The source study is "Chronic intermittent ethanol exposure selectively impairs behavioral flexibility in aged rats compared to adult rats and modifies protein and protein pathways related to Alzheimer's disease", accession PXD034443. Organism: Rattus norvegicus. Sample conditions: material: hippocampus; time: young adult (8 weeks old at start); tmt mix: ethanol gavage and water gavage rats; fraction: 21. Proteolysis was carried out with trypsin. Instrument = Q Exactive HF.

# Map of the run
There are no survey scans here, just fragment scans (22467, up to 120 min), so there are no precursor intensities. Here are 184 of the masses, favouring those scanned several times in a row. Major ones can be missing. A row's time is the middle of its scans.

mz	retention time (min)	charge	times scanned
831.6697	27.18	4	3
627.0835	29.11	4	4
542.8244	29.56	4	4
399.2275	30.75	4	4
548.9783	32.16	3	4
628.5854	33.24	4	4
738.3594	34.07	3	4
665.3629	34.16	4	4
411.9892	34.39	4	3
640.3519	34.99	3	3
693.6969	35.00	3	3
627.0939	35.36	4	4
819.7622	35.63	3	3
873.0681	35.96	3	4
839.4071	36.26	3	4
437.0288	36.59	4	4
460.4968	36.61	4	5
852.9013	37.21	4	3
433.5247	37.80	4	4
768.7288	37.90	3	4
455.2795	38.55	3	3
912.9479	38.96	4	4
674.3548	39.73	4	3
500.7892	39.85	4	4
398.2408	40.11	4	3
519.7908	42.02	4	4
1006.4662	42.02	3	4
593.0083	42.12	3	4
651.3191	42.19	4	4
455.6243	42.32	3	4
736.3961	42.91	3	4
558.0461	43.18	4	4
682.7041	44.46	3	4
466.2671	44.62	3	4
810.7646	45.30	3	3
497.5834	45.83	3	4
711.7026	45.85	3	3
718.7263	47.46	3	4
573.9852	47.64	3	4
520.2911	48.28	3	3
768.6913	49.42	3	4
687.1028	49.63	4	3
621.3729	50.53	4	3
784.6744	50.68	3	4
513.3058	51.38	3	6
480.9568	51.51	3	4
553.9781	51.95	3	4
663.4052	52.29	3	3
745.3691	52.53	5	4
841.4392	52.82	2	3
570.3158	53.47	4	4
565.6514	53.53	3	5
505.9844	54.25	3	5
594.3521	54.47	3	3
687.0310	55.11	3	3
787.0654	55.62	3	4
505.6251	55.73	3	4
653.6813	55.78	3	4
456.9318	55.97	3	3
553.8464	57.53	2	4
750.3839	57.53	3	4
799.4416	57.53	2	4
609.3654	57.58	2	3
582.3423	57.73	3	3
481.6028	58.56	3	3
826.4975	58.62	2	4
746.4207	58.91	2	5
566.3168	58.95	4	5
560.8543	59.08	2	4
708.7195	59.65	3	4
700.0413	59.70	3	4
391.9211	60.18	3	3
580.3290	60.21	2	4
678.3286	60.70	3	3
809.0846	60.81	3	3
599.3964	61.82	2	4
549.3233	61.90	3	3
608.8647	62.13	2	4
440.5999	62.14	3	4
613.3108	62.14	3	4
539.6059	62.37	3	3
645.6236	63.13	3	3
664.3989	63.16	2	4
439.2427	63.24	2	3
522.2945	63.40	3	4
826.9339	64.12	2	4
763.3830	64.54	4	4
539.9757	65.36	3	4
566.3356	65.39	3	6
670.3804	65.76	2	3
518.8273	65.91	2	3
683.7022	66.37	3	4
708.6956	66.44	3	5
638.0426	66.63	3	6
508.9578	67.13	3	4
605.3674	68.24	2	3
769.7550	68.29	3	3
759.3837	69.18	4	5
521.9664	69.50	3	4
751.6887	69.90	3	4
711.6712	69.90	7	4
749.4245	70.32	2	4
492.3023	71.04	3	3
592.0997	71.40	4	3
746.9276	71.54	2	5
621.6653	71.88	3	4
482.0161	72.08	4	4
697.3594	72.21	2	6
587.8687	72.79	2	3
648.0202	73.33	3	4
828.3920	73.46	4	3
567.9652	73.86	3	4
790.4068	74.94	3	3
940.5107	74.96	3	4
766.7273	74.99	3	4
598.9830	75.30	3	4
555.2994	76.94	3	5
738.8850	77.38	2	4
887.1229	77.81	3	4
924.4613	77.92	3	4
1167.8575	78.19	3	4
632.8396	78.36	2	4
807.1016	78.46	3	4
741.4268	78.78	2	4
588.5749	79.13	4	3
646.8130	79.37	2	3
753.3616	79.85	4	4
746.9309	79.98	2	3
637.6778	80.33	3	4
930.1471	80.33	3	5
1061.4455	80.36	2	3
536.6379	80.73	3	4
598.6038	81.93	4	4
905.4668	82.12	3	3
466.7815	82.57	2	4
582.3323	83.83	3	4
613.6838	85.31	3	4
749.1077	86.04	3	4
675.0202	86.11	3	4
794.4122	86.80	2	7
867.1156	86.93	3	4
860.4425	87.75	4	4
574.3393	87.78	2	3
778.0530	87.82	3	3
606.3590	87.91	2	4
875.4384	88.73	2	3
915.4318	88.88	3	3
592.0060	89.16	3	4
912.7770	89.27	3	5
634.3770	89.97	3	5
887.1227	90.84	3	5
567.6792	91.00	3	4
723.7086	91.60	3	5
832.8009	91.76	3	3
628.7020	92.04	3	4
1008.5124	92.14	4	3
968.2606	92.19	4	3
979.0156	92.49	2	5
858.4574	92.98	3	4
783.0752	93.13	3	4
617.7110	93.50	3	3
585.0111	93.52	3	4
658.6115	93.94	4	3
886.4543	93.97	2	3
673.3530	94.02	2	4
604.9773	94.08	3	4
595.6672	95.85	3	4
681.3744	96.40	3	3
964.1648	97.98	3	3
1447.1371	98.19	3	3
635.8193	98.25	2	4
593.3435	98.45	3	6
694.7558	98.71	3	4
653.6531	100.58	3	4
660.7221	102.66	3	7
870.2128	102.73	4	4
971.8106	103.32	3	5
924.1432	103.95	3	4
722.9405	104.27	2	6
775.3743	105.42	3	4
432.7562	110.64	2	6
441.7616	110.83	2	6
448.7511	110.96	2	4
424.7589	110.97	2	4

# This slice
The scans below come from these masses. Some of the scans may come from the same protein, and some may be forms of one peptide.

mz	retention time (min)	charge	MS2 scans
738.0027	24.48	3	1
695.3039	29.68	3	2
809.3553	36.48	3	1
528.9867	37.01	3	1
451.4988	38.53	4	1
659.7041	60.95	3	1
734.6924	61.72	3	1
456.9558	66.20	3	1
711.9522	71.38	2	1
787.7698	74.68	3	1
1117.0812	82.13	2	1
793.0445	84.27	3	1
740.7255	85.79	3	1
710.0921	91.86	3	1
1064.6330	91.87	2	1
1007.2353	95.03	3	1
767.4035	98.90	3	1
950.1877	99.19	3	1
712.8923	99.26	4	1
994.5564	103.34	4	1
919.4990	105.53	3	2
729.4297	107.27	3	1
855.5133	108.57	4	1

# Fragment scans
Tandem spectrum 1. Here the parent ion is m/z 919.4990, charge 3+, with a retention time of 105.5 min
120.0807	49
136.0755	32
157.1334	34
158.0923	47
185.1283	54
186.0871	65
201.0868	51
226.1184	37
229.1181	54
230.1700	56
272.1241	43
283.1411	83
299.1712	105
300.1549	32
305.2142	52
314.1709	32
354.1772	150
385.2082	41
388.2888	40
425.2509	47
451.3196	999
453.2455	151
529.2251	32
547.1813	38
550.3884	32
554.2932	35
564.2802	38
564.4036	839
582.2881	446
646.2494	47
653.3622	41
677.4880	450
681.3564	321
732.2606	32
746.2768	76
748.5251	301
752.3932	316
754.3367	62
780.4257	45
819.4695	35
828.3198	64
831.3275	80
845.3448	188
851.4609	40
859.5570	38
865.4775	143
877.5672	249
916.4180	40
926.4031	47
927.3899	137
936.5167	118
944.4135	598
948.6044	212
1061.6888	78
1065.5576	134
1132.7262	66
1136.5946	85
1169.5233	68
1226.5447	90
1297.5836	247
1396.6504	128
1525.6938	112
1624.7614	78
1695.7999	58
What it could be:
1) NAIDDGC(cam)VVPGAGAVEVALAEALIK(tmtpro), secure, 99%
Protein: T-complex protein 1 subunit zeta (Cct6a, F7ELS2)
Explained peaks: y1 = 451.3196, y2 = 564.4036, b9 = 944.4135, y3 = 677.4880, y4 = 748.5251, y5 = 877.5672, b14 = 1297.5836, y6 = 948.6044, b8 = 845.3448, internal PGAGAV = 453.2455, internal PGAGA = 354.1772, b9-NH3 = 927.3899, b15 = 1396.6504, b16 = 1525.6938, b3 = 299.1712, b13 = 1226.5447, internal PGAG = 283.1411, b17 = 1624.7614, y7 = 1061.6888, b7 = 746.2768, b12 = 1169.5233, y8 = 1132.7262, b2 = 186.0871, b8-NH3 = 828.3198, b18 = 1695.7999, internal AI = 185.1283, internal ID = 229.1181, intact tag = 305.2142, internal AE = 201.0868, b9-H2O = 926.4031, a2 = 158.0923, internal AEA = 272.1241, internal ALAE = 385.2082, a9 = 916.4180, y5-H2O = 859.5570, internal PGA = 226.1184, internal AI-CO = 157.1334, b5 = 529.2251, internal LAE = 314.1709, internal AID = 300.1549

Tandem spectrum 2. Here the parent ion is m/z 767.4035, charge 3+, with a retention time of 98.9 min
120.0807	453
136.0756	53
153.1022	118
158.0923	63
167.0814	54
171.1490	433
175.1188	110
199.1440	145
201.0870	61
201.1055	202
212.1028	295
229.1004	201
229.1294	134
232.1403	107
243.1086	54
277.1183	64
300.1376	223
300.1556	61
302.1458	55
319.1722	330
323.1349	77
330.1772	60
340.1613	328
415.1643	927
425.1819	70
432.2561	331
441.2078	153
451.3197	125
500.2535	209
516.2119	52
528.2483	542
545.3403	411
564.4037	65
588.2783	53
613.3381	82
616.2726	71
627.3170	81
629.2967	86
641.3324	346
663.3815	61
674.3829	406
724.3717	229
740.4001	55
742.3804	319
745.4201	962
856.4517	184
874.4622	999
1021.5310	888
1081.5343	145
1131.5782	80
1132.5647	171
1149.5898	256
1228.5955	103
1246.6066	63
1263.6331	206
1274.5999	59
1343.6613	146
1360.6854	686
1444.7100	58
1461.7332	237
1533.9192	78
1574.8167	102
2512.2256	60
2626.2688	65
What it could be:
1) VVPMADIITPNQFEAELLSGR, secure, 99%
Protein: Pyridoxal kinase (Pdxk, O35331)
Explained peaks: y8 = 874.4622, y7 = 745.4201, internal PMAD = 415.1643, y9 = 1021.5310, y12 = 1360.6854, internal PMADI = 528.2483, imm. F = 120.0807, a2 = 171.1490, y5 = 545.3403, y6 = 674.3829, internal PMADII = 641.3324, y4 = 432.2561, y3 = 319.1722, internal PNQ = 340.1613, internal PN = 212.1028, y10 = 1149.5898, y13 = 1461.7332, internal PMA = 300.1376, y11 = 1263.6331, internal PM-CO = 201.1055, internal PM = 229.1004, y8-H2O = 856.4517, y10-NH3 = 1132.5647, internal TPNQ = 441.2078, y12-NH3 = 1343.6613, b2 = 199.1440, y1 = 175.1188, y2 = 232.1403, y14 = 1574.8167, y10-H2O = 1131.5782, internal PNQFE = 616.2726, internal FE = 277.1183, y11-NH3 = 1246.6066, y1-NH3 = 158.0923, internal ADI = 300.1556, internal EA = 201.0870, y13-NH3 = 1444.7100, y3-NH3 = 302.1458, internal NQ = 243.1086

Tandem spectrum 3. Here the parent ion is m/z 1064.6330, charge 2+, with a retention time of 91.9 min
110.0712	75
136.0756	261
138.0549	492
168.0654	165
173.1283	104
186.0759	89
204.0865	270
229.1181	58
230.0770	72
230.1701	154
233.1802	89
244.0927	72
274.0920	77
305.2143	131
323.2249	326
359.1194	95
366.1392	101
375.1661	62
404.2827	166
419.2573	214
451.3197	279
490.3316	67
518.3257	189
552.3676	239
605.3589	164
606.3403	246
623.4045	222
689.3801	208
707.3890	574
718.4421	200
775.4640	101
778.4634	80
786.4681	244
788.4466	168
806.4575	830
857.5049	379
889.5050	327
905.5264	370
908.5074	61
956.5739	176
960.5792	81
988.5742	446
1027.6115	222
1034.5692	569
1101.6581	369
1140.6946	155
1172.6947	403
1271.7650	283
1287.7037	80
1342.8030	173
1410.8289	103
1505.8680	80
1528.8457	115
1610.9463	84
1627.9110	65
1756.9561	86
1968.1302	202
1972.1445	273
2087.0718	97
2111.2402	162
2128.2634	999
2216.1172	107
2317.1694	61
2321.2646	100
What it could be:
1) (tmtpro)-NVSLGNVLAVAYATK(tmtpro), secure, 99%
Protein: Dipeptidyl peptidase 3 (Dpp3, O55096)
Explained peaks: prec = 2128.2634, b7 = 988.5742, b9 = 1172.6947, y5 = 857.5049, b8 = 1101.6581, b6 = 889.5050, b10 = 1271.7650, y1 = 451.3197, imm. Y = 136.0756, y4 = 786.4681, y2 = 552.3676, y3 = 623.4045, y7 = 1027.6115, b1 = 419.2573, b4 = 718.4421, b2 = 518.3257, y6 = 956.5739, b11 = 1342.8030, b3 = 605.3589, y8 = 1140.6946, intact tag = 305.2143, y11 = 1410.8289, b5 = 775.4640, y13 = 1610.9463, a7 = 960.5792, b12 = 1505.8680, a2 = 490.3316

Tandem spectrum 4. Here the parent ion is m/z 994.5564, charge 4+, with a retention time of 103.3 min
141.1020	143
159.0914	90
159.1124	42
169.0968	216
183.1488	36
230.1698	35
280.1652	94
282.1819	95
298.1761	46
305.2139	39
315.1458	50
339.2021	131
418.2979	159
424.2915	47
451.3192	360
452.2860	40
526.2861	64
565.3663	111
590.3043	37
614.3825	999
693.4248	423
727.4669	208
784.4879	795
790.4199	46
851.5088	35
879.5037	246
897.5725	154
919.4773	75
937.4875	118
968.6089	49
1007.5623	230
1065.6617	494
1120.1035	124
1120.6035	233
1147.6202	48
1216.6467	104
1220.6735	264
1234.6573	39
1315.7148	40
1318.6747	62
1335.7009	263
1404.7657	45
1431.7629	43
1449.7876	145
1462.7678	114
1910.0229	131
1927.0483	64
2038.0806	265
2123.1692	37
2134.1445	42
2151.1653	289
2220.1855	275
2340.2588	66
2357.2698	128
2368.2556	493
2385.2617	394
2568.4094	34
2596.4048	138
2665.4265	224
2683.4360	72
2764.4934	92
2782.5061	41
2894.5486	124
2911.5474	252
What it could be:
1) (tmtpro)-IFQWQNVDLPGGLHQLSFPLSVEPALGIYK(tmtpro), secure, 99%
Protein: Alpha-1-macroglobulin (A1m, Q63041)
Explained peaks: y2 = 614.3825, y4 = 784.4879, y7 = 1065.6617, b18-NH3 = 2368.2556, b3 = 693.4248, b18 = 2385.2617, y1 = 451.3192, b16 = 2151.1653, b17-H2O = 2220.1855, b15 = 2038.0806, b7 = 1220.6735, b8 = 1335.7009, b4 = 879.5037, b5 = 1007.5623, b21-NH3 = 2665.4265, internal PA = 169.0968, y3 = 727.4669, b1 = 418.2979, y5 = 897.5725, internal PA-CO = 141.1020, internal PALG = 339.2021, b14 = 1910.0229, a18 = 2357.2698, b2 = 565.3663, internal PAL = 282.1819, internal PLS-H2O = 280.1652, b22-NH3 = 2764.4934, imm. W = 159.0914, internal PLSVE = 526.2861, b8-NH3 = 1318.6747, internal QW = 315.1458, y6 = 968.6089, internal PLS = 298.1761, b9-NH3 = 1431.7629, b16-NH3 = 2134.1445, internal PALGI = 452.2860, intact tag = 305.2139, internal PGGLHQ = 590.3043, a16 = 2123.1692, a4 = 851.5088

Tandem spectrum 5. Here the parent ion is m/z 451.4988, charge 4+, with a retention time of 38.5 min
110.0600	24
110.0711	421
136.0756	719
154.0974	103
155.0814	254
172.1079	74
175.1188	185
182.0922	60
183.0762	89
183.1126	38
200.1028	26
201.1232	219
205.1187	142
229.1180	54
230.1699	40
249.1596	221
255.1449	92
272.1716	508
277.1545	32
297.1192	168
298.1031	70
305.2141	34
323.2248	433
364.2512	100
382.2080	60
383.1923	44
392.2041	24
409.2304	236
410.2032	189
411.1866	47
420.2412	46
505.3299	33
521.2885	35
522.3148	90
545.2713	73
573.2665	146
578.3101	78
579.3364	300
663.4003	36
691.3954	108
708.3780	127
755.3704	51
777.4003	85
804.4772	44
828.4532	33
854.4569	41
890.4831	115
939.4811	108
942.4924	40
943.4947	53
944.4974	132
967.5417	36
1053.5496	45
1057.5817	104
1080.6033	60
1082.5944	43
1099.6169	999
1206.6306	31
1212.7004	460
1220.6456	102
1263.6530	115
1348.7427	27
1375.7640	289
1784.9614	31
What it could be:
1) (tmtpro)-QADLYISEGLHPR, secure, 99%
Protein: T-complex protein 1 subunit zeta (Cct6a, F7ELS2)
Explained peaks: imm. Y = 136.0756, y2 = 272.1716, imm. H = 110.0711, y5 = 579.3364, y3 = 409.2304, y1 = 175.1188, y3 2+ = 205.1187, y6 = 708.3780, b9-H2O = 1263.6530, y8-H2O = 890.4831, y2-NH3 = 255.1449, y4 = 522.3148, y7-H2O = 777.4003, y9-H2O = 1053.5496, intact tag = 305.2141, b8-H2O = 1206.6306, y3-NH3 = 392.2041

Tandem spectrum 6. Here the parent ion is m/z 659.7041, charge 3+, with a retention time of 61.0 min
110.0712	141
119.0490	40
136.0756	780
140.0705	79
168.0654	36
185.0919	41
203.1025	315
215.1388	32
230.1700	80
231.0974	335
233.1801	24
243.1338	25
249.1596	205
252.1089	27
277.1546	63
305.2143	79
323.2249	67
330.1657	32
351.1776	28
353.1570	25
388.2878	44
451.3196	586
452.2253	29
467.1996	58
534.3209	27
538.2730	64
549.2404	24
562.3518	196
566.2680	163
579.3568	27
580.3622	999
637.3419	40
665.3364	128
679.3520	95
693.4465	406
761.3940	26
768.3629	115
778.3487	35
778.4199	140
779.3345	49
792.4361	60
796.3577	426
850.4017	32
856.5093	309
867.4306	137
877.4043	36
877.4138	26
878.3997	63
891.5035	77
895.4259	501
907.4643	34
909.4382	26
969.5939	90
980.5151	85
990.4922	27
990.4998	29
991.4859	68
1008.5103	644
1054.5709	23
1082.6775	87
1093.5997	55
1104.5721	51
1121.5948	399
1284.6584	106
What it could be:
1) TEVNTNHVLIYIEK(tmtpro), secure, 99%
Protein: Alpha-1-macroglobulin (A1m, Q63041)
Explained peaks: y2 = 580.3622, imm. Y = 136.0756, b9 = 1008.5103, y1 = 451.3196, b8 = 895.4259, b7 = 796.3577, y3 = 693.4465, b10 = 1121.5948, b2 = 231.0974, a2 = 203.1025, y4 = 856.5093, internal IY-CO = 249.1596, y2-H2O = 562.3518, imm. H = 110.0712, a8 = 867.4306, a7 = 768.3629, b11 = 1284.6584, y5 = 969.5939, y6 = 1082.6775, a9 = 980.5151, intact tag = 305.2143, b9-NH3 = 991.4859, b8-NH3 = 878.3997, internal IY = 277.1546, internal NTNH = 467.1996, a10 = 1093.5997, b10-NH3 = 1104.5721, b7-NH3 = 779.3345, b7-H2O = 778.3487, internal IE-CO = 215.1388, b3 = 330.1657, b9-H2O = 990.4998, internal TNHV = 452.2253, internal NHV = 351.1776, internal NH = 252.1089, b8-H2O = 877.4138, internal TNH = 353.1570, internal IE = 243.1338

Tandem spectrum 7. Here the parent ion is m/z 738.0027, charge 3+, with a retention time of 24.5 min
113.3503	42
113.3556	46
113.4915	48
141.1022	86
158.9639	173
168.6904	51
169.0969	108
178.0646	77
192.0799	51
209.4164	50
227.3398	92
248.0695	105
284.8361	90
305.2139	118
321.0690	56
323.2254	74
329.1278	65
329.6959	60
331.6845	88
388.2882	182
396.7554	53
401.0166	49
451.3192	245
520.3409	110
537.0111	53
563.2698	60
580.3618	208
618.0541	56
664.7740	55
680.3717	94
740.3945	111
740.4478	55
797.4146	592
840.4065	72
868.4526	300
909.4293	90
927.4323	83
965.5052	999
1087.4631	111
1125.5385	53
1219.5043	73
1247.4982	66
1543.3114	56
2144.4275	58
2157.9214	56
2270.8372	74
What it could be:
1) K(tmtpro)SC(cam)C(cam)SC(cam)C(cam)PAGC(cam)EK(tmtpro), probable, 90%
2) (tmtpro)-KSC(cam)C(cam)SC(cam)C(cam)PAGC(cam)EK(tmtpro), outside chance, 5%
Protein: Metallothionein-3 (Mt3, P37361)
Explained peaks for the first candidate: y6 = 965.5052, y4 = 797.4146, y5 = 868.4526, y1 = 451.3192, y2 = 580.3618, intact tag = 305.2139, b6 = 1087.4631, y3 = 740.3945, b2 = 520.3409, internal PA = 169.0969, internal SC(cam) = 248.0695, b3 = 680.3717, b5-H2O = 909.4293, b3-H2O 2+ = 331.6845, internal PA-CO = 141.1022, b5 = 927.4323, a7 = 1219.5043, b4 = 840.4065, b7 = 1247.4982, internal C(cam)PA = 329.1278, y7 2+ = 563.2698, internal C(cam)C(cam) = 321.0690, y7 = 1125.5385

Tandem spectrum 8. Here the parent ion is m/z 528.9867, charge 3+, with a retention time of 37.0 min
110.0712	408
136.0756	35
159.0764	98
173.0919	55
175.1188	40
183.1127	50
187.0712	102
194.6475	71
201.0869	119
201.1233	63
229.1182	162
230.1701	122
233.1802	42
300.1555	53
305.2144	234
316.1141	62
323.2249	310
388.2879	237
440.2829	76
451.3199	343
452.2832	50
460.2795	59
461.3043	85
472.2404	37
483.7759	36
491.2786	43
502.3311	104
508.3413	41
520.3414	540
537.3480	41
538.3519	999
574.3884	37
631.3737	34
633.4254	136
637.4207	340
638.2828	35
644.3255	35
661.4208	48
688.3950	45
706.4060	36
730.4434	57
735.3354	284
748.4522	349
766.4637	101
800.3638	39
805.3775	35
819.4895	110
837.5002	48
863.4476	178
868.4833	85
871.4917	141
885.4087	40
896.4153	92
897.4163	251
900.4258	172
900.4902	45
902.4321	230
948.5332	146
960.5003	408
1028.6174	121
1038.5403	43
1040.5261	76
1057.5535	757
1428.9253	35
What it could be:
1) SK(tmtpro)LDAEVSK(tmtpro), secure, 99%
Protein: Catenin alpha-1 (Ctnna1, Q5U302)
Explained peaks: y2 = 538.3519, b2 = 520.3414, b4 = 748.4522, y1 = 451.3199, y3 = 637.4207, intact tag = 305.2144, b6 = 948.5332, b3 = 633.4254, b5 = 819.4895, b2-H2O = 502.3311, y4 = 766.4637, internal DAE = 316.1141, b4-H2O = 730.4434, internal LDA = 300.1555, y5 = 837.5002, internal K(tmtpro)LD = 661.4208

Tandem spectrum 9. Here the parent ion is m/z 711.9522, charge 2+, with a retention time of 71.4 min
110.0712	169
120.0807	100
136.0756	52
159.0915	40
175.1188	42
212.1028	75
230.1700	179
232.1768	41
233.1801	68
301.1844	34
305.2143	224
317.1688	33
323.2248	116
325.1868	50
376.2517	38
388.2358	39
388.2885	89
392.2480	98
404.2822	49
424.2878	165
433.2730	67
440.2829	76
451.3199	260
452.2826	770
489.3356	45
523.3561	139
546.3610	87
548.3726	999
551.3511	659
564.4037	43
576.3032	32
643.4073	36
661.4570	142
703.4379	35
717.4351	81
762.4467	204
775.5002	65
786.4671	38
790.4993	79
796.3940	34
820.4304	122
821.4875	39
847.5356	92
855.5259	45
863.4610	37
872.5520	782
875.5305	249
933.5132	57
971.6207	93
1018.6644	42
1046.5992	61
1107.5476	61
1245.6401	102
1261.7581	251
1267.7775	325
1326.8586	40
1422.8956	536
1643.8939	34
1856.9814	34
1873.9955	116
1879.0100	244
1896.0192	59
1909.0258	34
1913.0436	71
What it could be:
1) (tmtpro)-FVPNLPK(tmtpro), secure, 99%
Protein: Dipeptidyl peptidase 3 (Dpp3, O55096)
Explained peaks: y2 = 548.3726, y5 = 872.5520, b1 = 452.2826, b2 = 551.3511, prec = 1422.8956, y1 = 451.3199, b5 = 875.5305, intact tag = 305.2143, b4 = 762.4467, a1 = 424.2878, y3 = 661.4570, a2 = 523.3561, imm. F = 120.0807, y6 = 971.6207, a5 = 847.5356, internal PN = 212.1028, y4 = 775.5002, internal PNL = 325.1868, y5-NH3 = 855.5259, prec-NH3 2+ = 703.4379

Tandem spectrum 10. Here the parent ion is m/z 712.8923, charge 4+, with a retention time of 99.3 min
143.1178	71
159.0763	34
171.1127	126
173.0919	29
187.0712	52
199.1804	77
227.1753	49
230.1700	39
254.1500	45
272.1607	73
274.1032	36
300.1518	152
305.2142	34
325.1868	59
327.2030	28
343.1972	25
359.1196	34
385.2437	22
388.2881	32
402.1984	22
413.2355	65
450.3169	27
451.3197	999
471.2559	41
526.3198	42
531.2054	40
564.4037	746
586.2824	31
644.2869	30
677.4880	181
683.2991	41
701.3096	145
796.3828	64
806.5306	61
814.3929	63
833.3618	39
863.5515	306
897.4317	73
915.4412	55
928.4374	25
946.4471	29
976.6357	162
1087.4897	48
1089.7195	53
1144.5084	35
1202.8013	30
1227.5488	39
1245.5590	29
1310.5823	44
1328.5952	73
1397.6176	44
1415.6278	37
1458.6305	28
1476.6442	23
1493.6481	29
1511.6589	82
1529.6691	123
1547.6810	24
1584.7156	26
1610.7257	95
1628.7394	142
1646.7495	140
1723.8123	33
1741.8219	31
What it could be:
1) VATAQDDITGDGTTSNVLIIGELLK(tmtpro), secure, 99%
Protein: T-complex protein 1 subunit zeta (Cct6a, F7ELS2)
Explained peaks: y1 = 451.3197, y2 = 564.4037, y5 = 863.5515, y3 = 677.4880, y6 = 976.6357, b7 = 701.3096, b17-H2O = 1628.7394, b17 = 1646.7495, b2 = 171.1127, b16-H2O = 1529.6691, internal LI-CO = 199.1804, b3 = 272.1607, b9-H2O = 897.4317, b14-H2O = 1328.5952, a2 = 143.1178, b8-H2O = 796.3828, b8 = 814.3929, y4 = 806.5306, b4-H2O = 325.1868, b9 = 915.4412, y7 = 1089.7195, internal GE = 187.0712, internal LI = 227.1753, b11 = 1087.4897, b3-H2O = 254.1500, b5 = 471.2559, b7-H2O = 683.2991, b13-H2O = 1227.5488, b15-H2O = 1415.6278, internal TGD = 274.1032, b12 = 1144.5084, internal TG = 159.0763, internal QDD = 359.1196, intact tag = 305.2142, b6 = 586.2824, b18-H2O = 1741.8219, y8 = 1202.8013, b13 = 1245.5590, internal AT = 173.0919, internal NVL = 327.2030, b4 = 343.1972, b16 = 1547.6810, internal TSNV = 402.1984

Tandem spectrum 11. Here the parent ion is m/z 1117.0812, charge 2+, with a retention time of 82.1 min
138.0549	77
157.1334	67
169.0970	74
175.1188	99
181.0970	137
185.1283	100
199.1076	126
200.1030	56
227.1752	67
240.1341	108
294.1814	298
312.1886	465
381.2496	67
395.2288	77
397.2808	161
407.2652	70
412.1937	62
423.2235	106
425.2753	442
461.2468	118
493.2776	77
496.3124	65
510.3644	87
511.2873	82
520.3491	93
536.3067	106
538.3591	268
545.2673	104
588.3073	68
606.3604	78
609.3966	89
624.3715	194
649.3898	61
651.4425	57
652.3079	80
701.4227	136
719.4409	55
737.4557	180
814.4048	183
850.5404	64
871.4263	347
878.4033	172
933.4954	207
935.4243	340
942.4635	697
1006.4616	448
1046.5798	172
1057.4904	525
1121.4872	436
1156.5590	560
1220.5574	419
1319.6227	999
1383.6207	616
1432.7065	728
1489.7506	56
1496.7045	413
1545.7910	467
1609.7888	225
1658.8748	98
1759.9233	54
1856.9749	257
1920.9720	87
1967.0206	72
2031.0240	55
What it could be:
1) IAQPTLLLYVDAGPETM(ox)TQR, secure, 99%
Protein: Adenylate kinase isoenzyme 1 (Ak1, P39069)
Explained peaks: y12-CH4SO = 1319.6227, y13-CH4SO = 1432.7065, y9-CH4SO = 942.4635, y12 = 1383.6207, y11-CH4SO = 1156.5590, y10-CH4SO = 1057.4904, y14-CH4SO = 1545.7910, y9 = 1006.4616, internal PTLL = 425.2753, y10 = 1121.4872, y11 = 1220.5574, y13 = 1496.7045, y8-CH4SO = 871.4263, y8 = 935.4243, internal PTLLL = 538.3591, y17-CH4SO = 1856.9749, y14 = 1609.7888, b6 = 624.3715, y7-CH4SO = 814.4048, b7 = 737.4557, y7 = 878.4033, internal PTLLLY = 701.4227, b2 = 185.1283, y1 = 175.1188, y15-CH4SO = 1658.8748, y17 = 1920.9720, b5 = 511.2873, y5 = 652.3079, b6-H2O = 606.3604, b5-H2O = 493.2776, y5-CH4SO = 588.3073, a2 = 157.1334, b8 = 850.5404, b7-H2O = 719.4409, y18-H2O = 2031.0240, y16-CH4SO = 1759.9233

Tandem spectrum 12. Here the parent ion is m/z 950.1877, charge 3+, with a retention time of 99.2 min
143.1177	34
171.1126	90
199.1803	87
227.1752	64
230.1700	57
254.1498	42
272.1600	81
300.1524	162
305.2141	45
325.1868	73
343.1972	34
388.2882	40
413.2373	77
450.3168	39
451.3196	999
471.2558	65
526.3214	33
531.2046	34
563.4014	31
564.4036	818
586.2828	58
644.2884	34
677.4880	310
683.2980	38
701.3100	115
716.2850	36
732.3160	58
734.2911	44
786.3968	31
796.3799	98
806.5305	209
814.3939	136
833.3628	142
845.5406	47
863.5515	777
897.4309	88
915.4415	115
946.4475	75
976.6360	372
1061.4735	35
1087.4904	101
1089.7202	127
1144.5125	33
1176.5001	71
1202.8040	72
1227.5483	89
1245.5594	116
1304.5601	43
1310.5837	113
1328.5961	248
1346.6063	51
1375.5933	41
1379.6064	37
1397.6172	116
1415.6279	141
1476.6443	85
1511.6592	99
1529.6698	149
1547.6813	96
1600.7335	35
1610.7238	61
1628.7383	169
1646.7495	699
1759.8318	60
The same neutral mass as scan 10, at another charge and at about the same time. Recurring here: scan 10's y1, y2, y3, y4, y5, y6, y7 and y8.
What it could be:
1) VATAQDDITGDGTTSNVLIIGELLK(tmtpro), secure, 99%
Protein: T-complex protein 1 subunit zeta (Cct6a, F7ELS2)
Explained peaks: y1 = 451.3196, y2 = 564.4036, y5 = 863.5515, b17 = 1646.7495, y6 = 976.6360, y3 = 677.4880, b14-H2O = 1328.5961, y4 = 806.5305, b17-H2O = 1628.7383, b16-H2O = 1529.6698, b15-H2O = 1415.6279, b8 = 814.3939, y7 = 1089.7202, b13 = 1245.5594, b9 = 915.4415, b7 = 701.3100, b11 = 1087.4904, b8-H2O = 796.3799, b16 = 1547.6813, b2 = 171.1126, b13-H2O = 1227.5483, b9-H2O = 897.4309, internal LI-CO = 199.1803, b3 = 272.1600, internal IIGE = 413.2373, b4-H2O = 325.1868, y8 = 1202.8040, b5 = 471.2558, internal LI = 227.1752, b18 = 1759.8318, b6 = 586.2828, b14 = 1346.6063, y5-H2O = 845.5406, intact tag = 305.2141, b3-H2O = 254.1498, b7-H2O = 683.2980, a2 = 143.1177, b4 = 343.1972, b12 = 1144.5125, a8 = 786.3968

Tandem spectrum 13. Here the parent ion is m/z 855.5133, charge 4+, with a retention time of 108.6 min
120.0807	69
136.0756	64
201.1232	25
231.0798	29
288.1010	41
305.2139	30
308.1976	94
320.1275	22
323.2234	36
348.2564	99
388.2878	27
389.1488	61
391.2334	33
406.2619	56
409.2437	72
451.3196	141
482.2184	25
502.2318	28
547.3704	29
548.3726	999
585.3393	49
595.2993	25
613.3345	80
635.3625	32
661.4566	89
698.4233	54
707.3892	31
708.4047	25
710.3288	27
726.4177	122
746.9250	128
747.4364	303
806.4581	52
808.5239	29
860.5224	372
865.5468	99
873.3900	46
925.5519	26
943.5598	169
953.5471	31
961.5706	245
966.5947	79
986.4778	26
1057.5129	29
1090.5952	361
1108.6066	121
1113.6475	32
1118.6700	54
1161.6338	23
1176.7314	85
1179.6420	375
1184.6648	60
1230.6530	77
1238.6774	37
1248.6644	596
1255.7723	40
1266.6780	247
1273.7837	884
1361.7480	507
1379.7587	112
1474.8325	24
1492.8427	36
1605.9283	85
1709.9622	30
What it could be:
1) (tmtpro)-TPMILTM(ox)ASIILLSLGGLPPLTGFLPK(tmtpro), secure, 99%
Protein: NADH-ubiquinone oxidoreductase chain 2 (ND2, Q06QB0)
Explained peaks: y2 = 548.3726, y9 = 1273.7837, b9-H2O = 1248.6644, b10-H2O = 1361.7480, b8 = 1179.6420, b5 = 860.5224, b7-H2O = 1090.5952, b4 = 747.4364, b9 = 1266.6780, b6 = 961.5706, b6-H2O = 943.5598, y1 = 451.3196, b7 = 1108.6066, b10 = 1379.7587, y5 = 865.5468, internal LPP = 308.1976, y3 = 661.4566, b12 = 1605.9283, y8 = 1176.7314, internal PPLTGF = 613.3345, y6 = 966.5947, internal PPLT = 409.2437, imm. F = 120.0807, b1 = 406.2619, y9-H2O = 1255.7723, a9 = 1238.6774, b11 = 1492.8427, intact tag = 305.2139, y4 = 808.5239, internal SI = 201.1232, b11-H2O = 1474.8325, b8-H2O = 1161.6338, internal TM(ox)A = 320.1275

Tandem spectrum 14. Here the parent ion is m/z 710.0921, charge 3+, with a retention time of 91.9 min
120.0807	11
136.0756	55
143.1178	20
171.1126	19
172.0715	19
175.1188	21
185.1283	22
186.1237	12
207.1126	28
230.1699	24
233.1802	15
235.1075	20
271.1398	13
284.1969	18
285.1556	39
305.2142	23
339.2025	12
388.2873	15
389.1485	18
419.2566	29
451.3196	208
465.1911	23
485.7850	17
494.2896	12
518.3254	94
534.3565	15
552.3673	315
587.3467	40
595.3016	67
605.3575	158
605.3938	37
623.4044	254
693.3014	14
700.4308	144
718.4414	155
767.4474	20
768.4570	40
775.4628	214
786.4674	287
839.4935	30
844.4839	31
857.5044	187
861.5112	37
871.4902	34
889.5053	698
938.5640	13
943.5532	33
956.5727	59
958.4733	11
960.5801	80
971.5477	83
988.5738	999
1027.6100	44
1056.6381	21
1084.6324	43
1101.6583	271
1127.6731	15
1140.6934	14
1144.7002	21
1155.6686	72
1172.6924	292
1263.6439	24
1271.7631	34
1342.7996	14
Same neutral mass as scan 3, in a different charge state and at about the same time. Shared peaks include that scan's y1, y2, y3, y4, y5, y6, y7 and y8.
What it could be:
1) (tmtpro)-NVSLGNVLAVAYATK(tmtpro), secure, 99%
Protein: Dipeptidyl peptidase 3 (Dpp3, O55096)
Explained peaks: b7 = 988.5738, b6 = 889.5053, y2 = 552.3673, b9 = 1172.6924, y4 = 786.4674, b8 = 1101.6583, y3 = 623.4044, b5 = 775.4628, y1 = 451.3196, y5 = 857.5044, b3 = 605.3575, b4 = 718.4414, b4-H2O = 700.4308, b2 = 518.3254, b7-NH3 = 971.5477, a7 = 960.5801, b9-NH3 = 1155.6686, y6 = 956.5727, imm. Y = 136.0756, y7 = 1027.6100, b8-NH3 = 1084.6324, b3-H2O = 587.3467, y4-H2O = 768.4570, internal LGN = 285.1556, a6 = 861.5112, y3-H2O = 605.3938, b6-H2O = 871.4902, b10 = 1271.7631, y5-H2O = 839.4935, b1 = 419.2566, internal AY-CO = 207.1126, intact tag = 305.2142, internal LA = 185.1283, a9 = 1144.7002, internal AY = 235.1075, internal LG-CO = 143.1178, internal LG = 171.1126, internal GN = 172.0715, internal VLA = 284.1969, y2-H2O = 534.3565, b11 = 1342.7996, y8 = 1140.6934, y6-H2O = 938.5640, internal GNV = 271.1398

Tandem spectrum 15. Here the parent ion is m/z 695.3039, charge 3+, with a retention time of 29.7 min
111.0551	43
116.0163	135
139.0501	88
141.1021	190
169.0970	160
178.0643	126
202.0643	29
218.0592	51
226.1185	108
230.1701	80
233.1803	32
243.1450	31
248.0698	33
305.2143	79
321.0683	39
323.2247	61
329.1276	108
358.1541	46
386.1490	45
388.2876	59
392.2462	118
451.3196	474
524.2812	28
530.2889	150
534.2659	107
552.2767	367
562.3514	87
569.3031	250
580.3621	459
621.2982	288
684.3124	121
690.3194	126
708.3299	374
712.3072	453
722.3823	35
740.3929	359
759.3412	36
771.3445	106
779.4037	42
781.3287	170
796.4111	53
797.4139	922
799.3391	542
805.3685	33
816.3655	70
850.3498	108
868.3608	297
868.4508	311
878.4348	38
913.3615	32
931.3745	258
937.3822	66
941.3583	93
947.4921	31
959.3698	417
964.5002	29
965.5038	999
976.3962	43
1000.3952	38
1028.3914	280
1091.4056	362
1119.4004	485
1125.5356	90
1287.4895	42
Against scan 7, this peptide measures about 128.10 Da lighter. Recurring here: scan 7's y1, y2, y3, y4, y5, y6 and y7. Moved by the same mass: that scan's b2 to 392.2462 (b1 here), b3 to 552.2767 (b2 here), b4 to 712.3072 (b3 here), b5 to 799.3391 (b4 here), b6 to 959.3698 (b5 here).
What it could be:
1) (tmtpro)-SC(cam)C(cam)SC(cam)C(cam)PAGC(cam)EK(tmtpro), secure, 99%
Protein: Metallothionein-3 (Mt3, P37361)
Explained peaks: y6 = 965.5038, y4 = 797.4139, b4 = 799.3391, b6 = 1119.4004, y1 = 451.3196, y2 = 580.3621, b3 = 712.3072, b5 = 959.3698, b2 = 552.2767, a6 = 1091.4056, y3 = 740.3929, y5 = 868.4508, a5 = 931.3745, internal PA-CO = 141.1021, b4-H2O = 781.3287, internal PA = 169.0970, a3 = 684.3124, b1 = 392.2462, internal PAG = 226.1185, internal C(cam)PA = 329.1276, b2-H2O = 534.2659, a4 = 771.3445, b5-H2O = 941.3583, y7 = 1125.5356, y2-H2O = 562.3514, intact tag = 305.2143, internal GC(cam) = 218.0592, internal C(cam)PAG = 386.1490, b8 = 1287.4895, y4-H2O = 779.4037, internal C(cam)C(cam) = 321.0683, y3-H2O = 722.3823, internal C(cam)S = 248.0698, y6-H2O = 947.4921, a2 = 524.2812

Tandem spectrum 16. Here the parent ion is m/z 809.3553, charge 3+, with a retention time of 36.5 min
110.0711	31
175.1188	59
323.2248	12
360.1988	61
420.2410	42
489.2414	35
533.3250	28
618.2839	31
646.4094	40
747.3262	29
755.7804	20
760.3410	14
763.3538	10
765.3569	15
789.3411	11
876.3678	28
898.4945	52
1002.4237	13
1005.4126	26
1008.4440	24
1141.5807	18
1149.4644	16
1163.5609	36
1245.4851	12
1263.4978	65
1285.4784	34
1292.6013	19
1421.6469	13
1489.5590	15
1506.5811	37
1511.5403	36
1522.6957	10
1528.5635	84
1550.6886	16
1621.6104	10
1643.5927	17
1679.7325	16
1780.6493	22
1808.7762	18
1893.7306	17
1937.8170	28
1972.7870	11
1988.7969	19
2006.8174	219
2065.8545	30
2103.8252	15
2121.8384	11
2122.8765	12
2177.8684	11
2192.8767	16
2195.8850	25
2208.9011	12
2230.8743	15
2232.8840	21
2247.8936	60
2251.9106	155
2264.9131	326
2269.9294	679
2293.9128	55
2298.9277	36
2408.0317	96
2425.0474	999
What it could be:
1) (tmtpro)-DLIHDQDEEEEEEEGQR, carrying a sodium ion in place of a proton (+21.982 Da) at an undetermined site, probable, 90%
Protein: NSFL1 cofactor p47 (Nsfl1c, O35987)
Explained peaks: y16 = 2006.8174, y12 = 1528.5635, y3 = 360.1988, y1 = 175.1188, b5 = 898.4945, b1 = 420.2410, b3 = 646.4094, y12-NH3 = 1511.5403, y4 = 489.2414, y10 = 1285.4784, imm. H = 110.0711, y5 = 618.2839, y6 = 747.3262, b2 = 533.3250, y7 = 876.3678, b13 = 1937.8170, y8 = 1005.4126, y14 = 1780.6493, y12-H2O 2+ = 755.7804, y16-H2O = 1988.7969, b7 = 1141.5807, b12 = 1808.7762, y15 = 1893.7306, y13 = 1643.5927, b11 = 1679.7325, b10 = 1550.6886, b9 = 1421.6469, a10 = 1522.6957

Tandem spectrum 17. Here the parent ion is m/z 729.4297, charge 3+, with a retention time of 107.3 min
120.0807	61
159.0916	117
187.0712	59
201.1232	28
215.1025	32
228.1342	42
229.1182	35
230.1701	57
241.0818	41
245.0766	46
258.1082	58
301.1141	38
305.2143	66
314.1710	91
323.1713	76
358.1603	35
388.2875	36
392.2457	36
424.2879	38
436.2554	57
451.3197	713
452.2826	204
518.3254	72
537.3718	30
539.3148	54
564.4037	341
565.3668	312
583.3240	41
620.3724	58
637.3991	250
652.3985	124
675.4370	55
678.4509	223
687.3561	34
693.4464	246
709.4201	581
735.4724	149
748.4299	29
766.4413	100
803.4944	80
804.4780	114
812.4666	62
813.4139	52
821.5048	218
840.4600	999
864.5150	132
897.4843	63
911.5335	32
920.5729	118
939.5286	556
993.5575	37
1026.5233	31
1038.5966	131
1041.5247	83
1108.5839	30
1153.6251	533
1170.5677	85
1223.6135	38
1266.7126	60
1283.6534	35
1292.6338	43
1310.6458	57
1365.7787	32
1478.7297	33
What it could be:
1) (tmtpro)-SFLGMVVDIVQELK(tmtpro), secure, 99%
Protein: Pyridoxal kinase (Pdxk, O35331)
Explained peaks: b5 = 840.4600, y1 = 451.3197, b4 = 709.4201, b6 = 939.5286, b8 = 1153.6251, y2 = 564.4037, y3 = 693.4464, y4 = 821.5048, b7 = 1038.5966, b3 = 652.3985, y5 = 920.5729, y4-NH3 = 804.4780, internal VVD = 314.1710, y4-H2O = 803.4944, intact tag = 305.2143, a5 = 812.4666, imm. F = 120.0807, b9 = 1266.7126, internal QE = 258.1082, y3-H2O = 675.4370, b2 = 539.3148, internal VQ = 228.1342, b1 = 392.2457, internal DI = 229.1182, a6 = 911.5335, b10 = 1365.7787, internal VD = 215.1025, internal DI-CO = 201.1232

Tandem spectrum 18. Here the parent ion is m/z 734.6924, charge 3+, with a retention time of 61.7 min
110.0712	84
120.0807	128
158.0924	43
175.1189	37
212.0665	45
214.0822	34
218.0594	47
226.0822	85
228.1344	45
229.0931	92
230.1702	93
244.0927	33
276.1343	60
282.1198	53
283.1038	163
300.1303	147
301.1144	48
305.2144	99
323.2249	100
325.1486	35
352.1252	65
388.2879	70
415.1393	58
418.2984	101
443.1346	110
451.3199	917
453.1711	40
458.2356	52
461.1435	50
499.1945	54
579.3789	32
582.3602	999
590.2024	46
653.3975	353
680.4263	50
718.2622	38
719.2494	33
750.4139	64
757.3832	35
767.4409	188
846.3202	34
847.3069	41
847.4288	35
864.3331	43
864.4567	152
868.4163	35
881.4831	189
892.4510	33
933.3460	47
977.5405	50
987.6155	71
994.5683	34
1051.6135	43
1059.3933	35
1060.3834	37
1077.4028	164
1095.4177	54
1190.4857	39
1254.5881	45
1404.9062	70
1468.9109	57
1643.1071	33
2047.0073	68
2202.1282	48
What it could be:
1) ENGC(cam)FQQSGSLLNNAMK(tmtpro), secure, 99%
Protein: Alpha-1-macroglobulin (A1m, Q63041)
Explained peaks: y2 = 582.3602, y1 = 451.3199, y3 = 653.3975, y5 = 881.4831, y4 = 767.4409, b10-H2O = 1077.4028, b3-H2O = 283.1038, y5-NH3 = 864.4567, internal NNA = 300.1303, imm. F = 120.0807, b4-H2O = 443.1346, intact tag = 305.2144, internal NN = 229.0931, b2-H2O = 226.0822, y4-NH3 = 750.4139, internal FQ = 276.1343, b10 = 1095.4177, b4 = 461.1435, y6-NH3 = 977.5405, b3 = 301.1144, b8-H2O = 933.3460, internal GC(cam) = 218.0594, b5-H2O = 590.2024, internal LN = 228.1344, b7 = 864.3331, b7-NH3 = 847.3069, b11-H2O = 1190.4857, b6-H2O = 718.2622, y6 = 994.5683, b7-H2O = 846.3202, b2 = 244.0927, b6-NH3 = 719.2494

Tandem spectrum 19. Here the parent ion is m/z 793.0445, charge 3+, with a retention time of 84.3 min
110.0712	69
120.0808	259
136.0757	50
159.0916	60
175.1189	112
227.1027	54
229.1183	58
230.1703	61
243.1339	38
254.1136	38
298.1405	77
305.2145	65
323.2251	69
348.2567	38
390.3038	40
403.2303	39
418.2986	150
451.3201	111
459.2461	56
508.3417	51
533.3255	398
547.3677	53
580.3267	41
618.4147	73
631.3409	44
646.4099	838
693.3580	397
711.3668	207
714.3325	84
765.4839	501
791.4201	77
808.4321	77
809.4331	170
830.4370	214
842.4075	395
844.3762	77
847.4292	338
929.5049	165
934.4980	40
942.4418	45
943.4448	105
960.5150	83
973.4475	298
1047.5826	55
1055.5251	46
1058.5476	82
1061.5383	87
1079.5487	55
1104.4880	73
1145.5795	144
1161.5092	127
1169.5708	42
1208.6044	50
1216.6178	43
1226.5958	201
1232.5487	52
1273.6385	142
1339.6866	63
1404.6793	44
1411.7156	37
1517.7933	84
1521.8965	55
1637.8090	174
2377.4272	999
What it could be:
1) (tmtpro)-TSSMMMMGASEVAQEVEVR, secure, 99%
Protein: Alpha-1-macroglobulin (A1m, Q63041)
Explained peaks: b4-H2O = 693.3580, b5 = 842.4075, b6 = 973.4475, y7 = 830.4370, b4 = 711.3668, y8 = 929.5049, y10 = 1145.5795, y12 = 1273.6385, b8 = 1161.5092, y1 = 175.1189, y9 = 1058.5476, b7 = 1104.4880, intact tag = 305.2145, b9 = 1232.5487, y5 = 631.3409, y13 = 1404.6793, y11 = 1216.6178, b3 = 580.3267, y3 = 403.2303

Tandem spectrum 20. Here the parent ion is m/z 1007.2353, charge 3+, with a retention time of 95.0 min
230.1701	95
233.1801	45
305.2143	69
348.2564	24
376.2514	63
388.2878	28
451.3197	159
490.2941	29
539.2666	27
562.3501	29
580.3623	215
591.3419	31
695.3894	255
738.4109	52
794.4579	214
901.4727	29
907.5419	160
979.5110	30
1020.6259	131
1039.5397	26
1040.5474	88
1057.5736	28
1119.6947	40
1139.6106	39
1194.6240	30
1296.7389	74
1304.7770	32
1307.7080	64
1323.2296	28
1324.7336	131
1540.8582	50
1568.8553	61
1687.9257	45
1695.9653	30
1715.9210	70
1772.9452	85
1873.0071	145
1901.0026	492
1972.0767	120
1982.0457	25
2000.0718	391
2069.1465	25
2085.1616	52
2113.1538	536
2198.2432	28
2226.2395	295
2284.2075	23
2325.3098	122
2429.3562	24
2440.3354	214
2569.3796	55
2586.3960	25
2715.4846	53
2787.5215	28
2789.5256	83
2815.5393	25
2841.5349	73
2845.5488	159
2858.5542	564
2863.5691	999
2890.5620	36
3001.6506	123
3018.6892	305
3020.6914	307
What it could be:
1) (tmtpro)-ANTFYRPGLPFFGQVLLVDEK(tmtpro), secure, 99%
Protein: Alpha-1-macroglobulin (A1m, Q63041)
Explained peaks: b16 = 2113.1538, b14 = 1901.0026, b15 = 2000.0718, b17 = 2226.2395, y3 = 695.3894, y2 = 580.3623, y4 = 794.4579, b19 = 2440.3354, y5 = 907.5419, y1 = 451.3197, a14 = 1873.0071, b9 = 1324.7336, y6 = 1020.6259, b18 = 2325.3098, a15 = 1972.0767, b6-NH3 = 1040.5474, b13 = 1772.9452, a9 = 1296.7389, b12 = 1715.9210, intact tag = 305.2143, b9-NH3 = 1307.7080, b1 = 376.2514, b11 = 1568.8553, b20 = 2569.3796, b4 = 738.4109, a16 = 2085.1616, a11 = 1540.8582, a12 = 1687.9257, y7 = 1119.6947, y9 = 1304.7770, b3 = 591.3419, y12 = 1695.9653, b8-NH3 = 1194.6240, y2-H2O = 562.3501, b2 = 490.2941, b5 = 901.4727, a17 = 2198.2432, b6 = 1057.5736, b15-H2O = 1982.0457, y18 = 2429.3562, a1 = 348.2564

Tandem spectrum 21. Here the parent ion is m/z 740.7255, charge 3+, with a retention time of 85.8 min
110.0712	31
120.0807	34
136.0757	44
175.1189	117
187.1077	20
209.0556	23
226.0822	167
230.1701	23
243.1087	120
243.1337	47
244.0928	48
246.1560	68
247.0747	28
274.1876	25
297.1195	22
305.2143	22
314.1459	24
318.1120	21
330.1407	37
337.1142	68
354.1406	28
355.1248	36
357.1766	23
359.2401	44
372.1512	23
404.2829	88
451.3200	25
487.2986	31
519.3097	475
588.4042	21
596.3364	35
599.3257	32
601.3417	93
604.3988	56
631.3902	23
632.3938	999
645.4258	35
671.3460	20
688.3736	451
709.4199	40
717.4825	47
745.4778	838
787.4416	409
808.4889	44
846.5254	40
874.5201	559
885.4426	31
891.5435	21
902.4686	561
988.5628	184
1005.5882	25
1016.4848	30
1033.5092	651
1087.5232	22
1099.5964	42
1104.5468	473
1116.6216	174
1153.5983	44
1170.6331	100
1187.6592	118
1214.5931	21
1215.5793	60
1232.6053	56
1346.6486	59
What it could be:
1) (tmtpro)-VDILENQAMDVSNQLAR, secure, 99%
Protein: Glutathione S-transferase Mu 4 (Gstm4, Q5BK56)
Explained peaks: b3 = 632.3938, b4 = 745.4778, y9 = 1033.5092, y8 = 902.4686, b5 = 874.5201, b2 = 519.3097, y10 = 1104.5468, y6 = 688.3736, y7 = 787.4416, b6 = 988.5628, b7 = 1116.6216, internal EN-H2O = 226.0822, internal NQ = 243.1087, b8 = 1187.6592, y1 = 175.1189, b8-NH3 = 1170.6331, y5 = 601.3417, b1 = 404.2829, y2 = 246.1560, y11-NH3 = 1215.5793, y12 = 1346.6486, y11 = 1232.6053, a3 = 604.3988, internal EN = 244.0928, a4 = 717.4825, internal LE = 243.1337, y3 = 359.2401, b7-NH3 = 1099.5964, a5 = 846.5254, internal SNQ = 330.1407, y4 = 487.2986, y8-NH3 = 885.4426, y9-NH3 = 1016.4848, internal ENQ-H2O = 354.1406, internal MD = 247.0747, internal NQA = 314.1459, internal ENQ = 372.1512, internal LEN = 357.1766, y10-NH3 = 1087.5232, intact tag = 305.2143, y11-H2O = 1214.5931, internal AMD = 318.1120, internal VS = 187.1077, y6-NH3 = 671.3460

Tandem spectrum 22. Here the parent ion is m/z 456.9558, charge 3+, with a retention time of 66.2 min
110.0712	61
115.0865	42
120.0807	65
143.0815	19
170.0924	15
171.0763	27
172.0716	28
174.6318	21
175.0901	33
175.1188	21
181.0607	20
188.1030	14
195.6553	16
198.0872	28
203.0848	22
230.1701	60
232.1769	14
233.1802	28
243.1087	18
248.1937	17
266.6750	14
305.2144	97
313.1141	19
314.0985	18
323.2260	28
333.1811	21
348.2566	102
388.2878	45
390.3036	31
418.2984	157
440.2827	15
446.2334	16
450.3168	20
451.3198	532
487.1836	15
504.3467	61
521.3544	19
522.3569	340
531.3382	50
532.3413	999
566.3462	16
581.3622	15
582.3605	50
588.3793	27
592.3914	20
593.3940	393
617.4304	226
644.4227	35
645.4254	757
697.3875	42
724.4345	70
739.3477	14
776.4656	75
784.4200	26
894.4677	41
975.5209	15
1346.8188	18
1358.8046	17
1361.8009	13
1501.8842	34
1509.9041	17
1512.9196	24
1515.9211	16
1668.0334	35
What it could be:
1) (tmtpro)-LNIMAAK(tmtpro), secure, 99%
Protein: Catenin alpha-1 (Ctnna1, Q5U302)
Explained peaks: b2 = 532.3413, b3 = 645.4254, y1 = 451.3198, y3 = 593.3940, y2 = 522.3569, a3 = 617.4304, b1 = 418.2984, intact tag = 305.2144, b4 = 776.4656, y4 = 724.4345, a2 = 504.3467, internal AA-CO = 115.0865, internal MA-CO = 175.0901, a1 = 390.3036, internal MA = 203.0848, internal AA = 143.0815

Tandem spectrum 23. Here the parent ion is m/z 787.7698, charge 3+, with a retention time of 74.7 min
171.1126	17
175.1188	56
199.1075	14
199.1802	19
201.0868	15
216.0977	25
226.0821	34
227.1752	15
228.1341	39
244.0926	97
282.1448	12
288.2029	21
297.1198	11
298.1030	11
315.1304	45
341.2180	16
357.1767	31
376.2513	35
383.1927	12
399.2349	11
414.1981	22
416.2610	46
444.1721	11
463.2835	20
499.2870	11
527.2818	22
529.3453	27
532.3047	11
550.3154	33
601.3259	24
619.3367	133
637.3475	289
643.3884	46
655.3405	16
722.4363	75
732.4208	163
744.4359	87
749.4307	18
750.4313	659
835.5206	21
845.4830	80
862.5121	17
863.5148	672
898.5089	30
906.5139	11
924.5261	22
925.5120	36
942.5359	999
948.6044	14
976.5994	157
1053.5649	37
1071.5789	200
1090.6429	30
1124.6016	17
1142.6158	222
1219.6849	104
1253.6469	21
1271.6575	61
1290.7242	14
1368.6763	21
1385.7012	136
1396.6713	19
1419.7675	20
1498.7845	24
What it could be:
1) (tmtpro)-ASSSILINEAEPTTNIQIR, secure, 99%
Protein: NSFL1 cofactor p47 (Nsfl1c, O35987)
Explained peaks: y8 = 942.5359, b6 = 863.5148, b5 = 750.4313, b4 = 637.3475, y10 = 1142.6158, y9 = 1071.5789, b5-H2O = 732.4208, b7 = 976.5994, y12 = 1385.7012, b4-H2O = 619.3367, b9 = 1219.6849, internal NE = 244.0926, y6 = 744.4359, y7 = 845.4830, a5 = 722.4363, y11 = 1271.6575, y1 = 175.1188, y3 = 416.2610, y5 = 643.3884, internal NEA = 315.1304, internal IN = 228.1341, y9-H2O = 1053.5649, y8-NH3 = 925.5120, b1 = 376.2513, internal NE-H2O = 226.0821, b3 = 550.3154, internal INE = 357.1767, b8 = 1090.6429, y4 = 529.3453, internal TN = 216.0977, y13 = 1498.7845, internal PTTNI = 527.2818, y8-H2O = 924.5261, internal PTTN = 414.1981, a6 = 835.5206, y12-NH3 = 1368.6763, y11-H2O = 1253.6469, y2 = 288.2029, b11 = 1419.7675, b2 = 463.2835, internal IL-CO = 199.1802, internal PT-CO = 171.1126, y10-H2O = 1124.6016, internal LIN = 341.2180, internal PTTNIQ = 655.3405, internal IL = 227.1752, internal EA = 201.0868, internal PT = 199.1075, a7 = 948.6044, b10 = 1290.7242, y3-NH3 = 399.2349, internal NEAE = 444.1721, b3-H2O = 532.3047, internal NEA-H2O = 297.1198

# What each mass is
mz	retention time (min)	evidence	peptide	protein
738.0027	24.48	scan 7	K(tmtpro)SC(cam)C(cam)SC(cam)C(cam)PAGC(cam)EK(tmtpro) (site uncertain)	Mt3
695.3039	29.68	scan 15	(tmtpro)-SC(cam)C(cam)SC(cam)C(cam)PAGC(cam)EK(tmtpro)	Mt3
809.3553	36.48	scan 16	(tmtpro)-DLIHDQDEEEEEEEGQR plus a sodium ion in place of a proton (+21.982 Da), site not determined	Nsfl1c
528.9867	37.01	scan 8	SK(tmtpro)LDAEVSK(tmtpro)	Ctnna1
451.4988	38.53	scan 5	(tmtpro)-QADLYISEGLHPR	Cct6a
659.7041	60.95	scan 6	TEVNTNHVLIYIEK(tmtpro)	A1m
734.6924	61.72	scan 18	ENGC(cam)FQQSGSLLNNAMK(tmtpro)	A1m
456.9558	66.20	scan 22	(tmtpro)-LNIMAAK(tmtpro)	Ctnna1
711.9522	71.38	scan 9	(tmtpro)-FVPNLPK(tmtpro)	Dpp3
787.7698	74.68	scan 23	(tmtpro)-ASSSILINEAEPTTNIQIR	Nsfl1c
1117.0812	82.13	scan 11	IAQPTLLLYVDAGPETM(ox)TQR	Ak1
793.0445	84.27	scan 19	(tmtpro)-TSSMMMMGASEVAQEVEVR	A1m
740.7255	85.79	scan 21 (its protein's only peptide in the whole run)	(tmtpro)-VDILENQAMDVSNQLAR	Gstm4 (rests on one peptide)
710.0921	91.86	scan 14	(tmtpro)-NVSLGNVLAVAYATK(tmtpro)	Dpp3
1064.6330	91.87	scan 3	(tmtpro)-NVSLGNVLAVAYATK(tmtpro)	Dpp3
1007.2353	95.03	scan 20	(tmtpro)-ANTFYRPGLPFFGQVLLVDEK(tmtpro)	A1m
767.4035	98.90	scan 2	VVPMADIITPNQFEAELLSGR	Pdxk
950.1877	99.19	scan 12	VATAQDDITGDGTTSNVLIIGELLK(tmtpro)	Cct6a
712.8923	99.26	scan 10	VATAQDDITGDGTTSNVLIIGELLK(tmtpro)	Cct6a
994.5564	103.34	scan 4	(tmtpro)-IFQWQNVDLPGGLHQLSFPLSVEPALGIYK(tmtpro)	A1m
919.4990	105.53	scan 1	NAIDDGC(cam)VVPGAGAVEVALAEALIK(tmtpro)	Cct6a
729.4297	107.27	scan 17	(tmtpro)-SFLGMVVDIVQELK(tmtpro)	Pdxk
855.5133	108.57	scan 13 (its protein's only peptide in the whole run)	(tmtpro)-TPMILTM(ox)ASIILLSLGGLPPLTGFLPK(tmtpro)	ND2 (rests on one peptide)

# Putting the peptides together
- Scans 1, 5, 10 and 12: 3 peptides of T-complex protein 1 subunit zeta (Cct6a, F7ELS2). These scans cover residues 80-117 and 432-456 of its 563 residues.
- Scans 2 and 17: 2 peptides of Pyridoxal kinase (Pdxk, O35331). These scans cover residues 89-102 and 140-160 of its 312 residues.
- Scans 3, 9 and 14: 2 peptides of Dipeptidyl peptidase 3 (Dpp3, O55096). These scans cover residues 114-120 and 406-420 of its 738 residues.
- Scans 4, 6, 18, 19 and 20: 5 peptides of Alpha-1-macroglobulin (A1m, Q63041). These scans cover residues 173-202, 354-374, 724-742, 1091-1107 and 1432-1445 of its 1500 residues.
- Scans 7 and 15: 2 peptides of Metallothionein-3 (Mt3, P37361). These scans cover residues 32-44 of its 66 residues.
- Scans 8 and 22: 2 peptides of Catenin alpha-1 (Ctnna1, Q5U302). These scans cover residues 201-207 and 712-720 of its 922 residues.
- Scans 16 and 23: 2 peptides of NSFL1 cofactor p47 (Nsfl1c, O35987). These scans cover residues 77-93 and 283-301 of its 370 residues.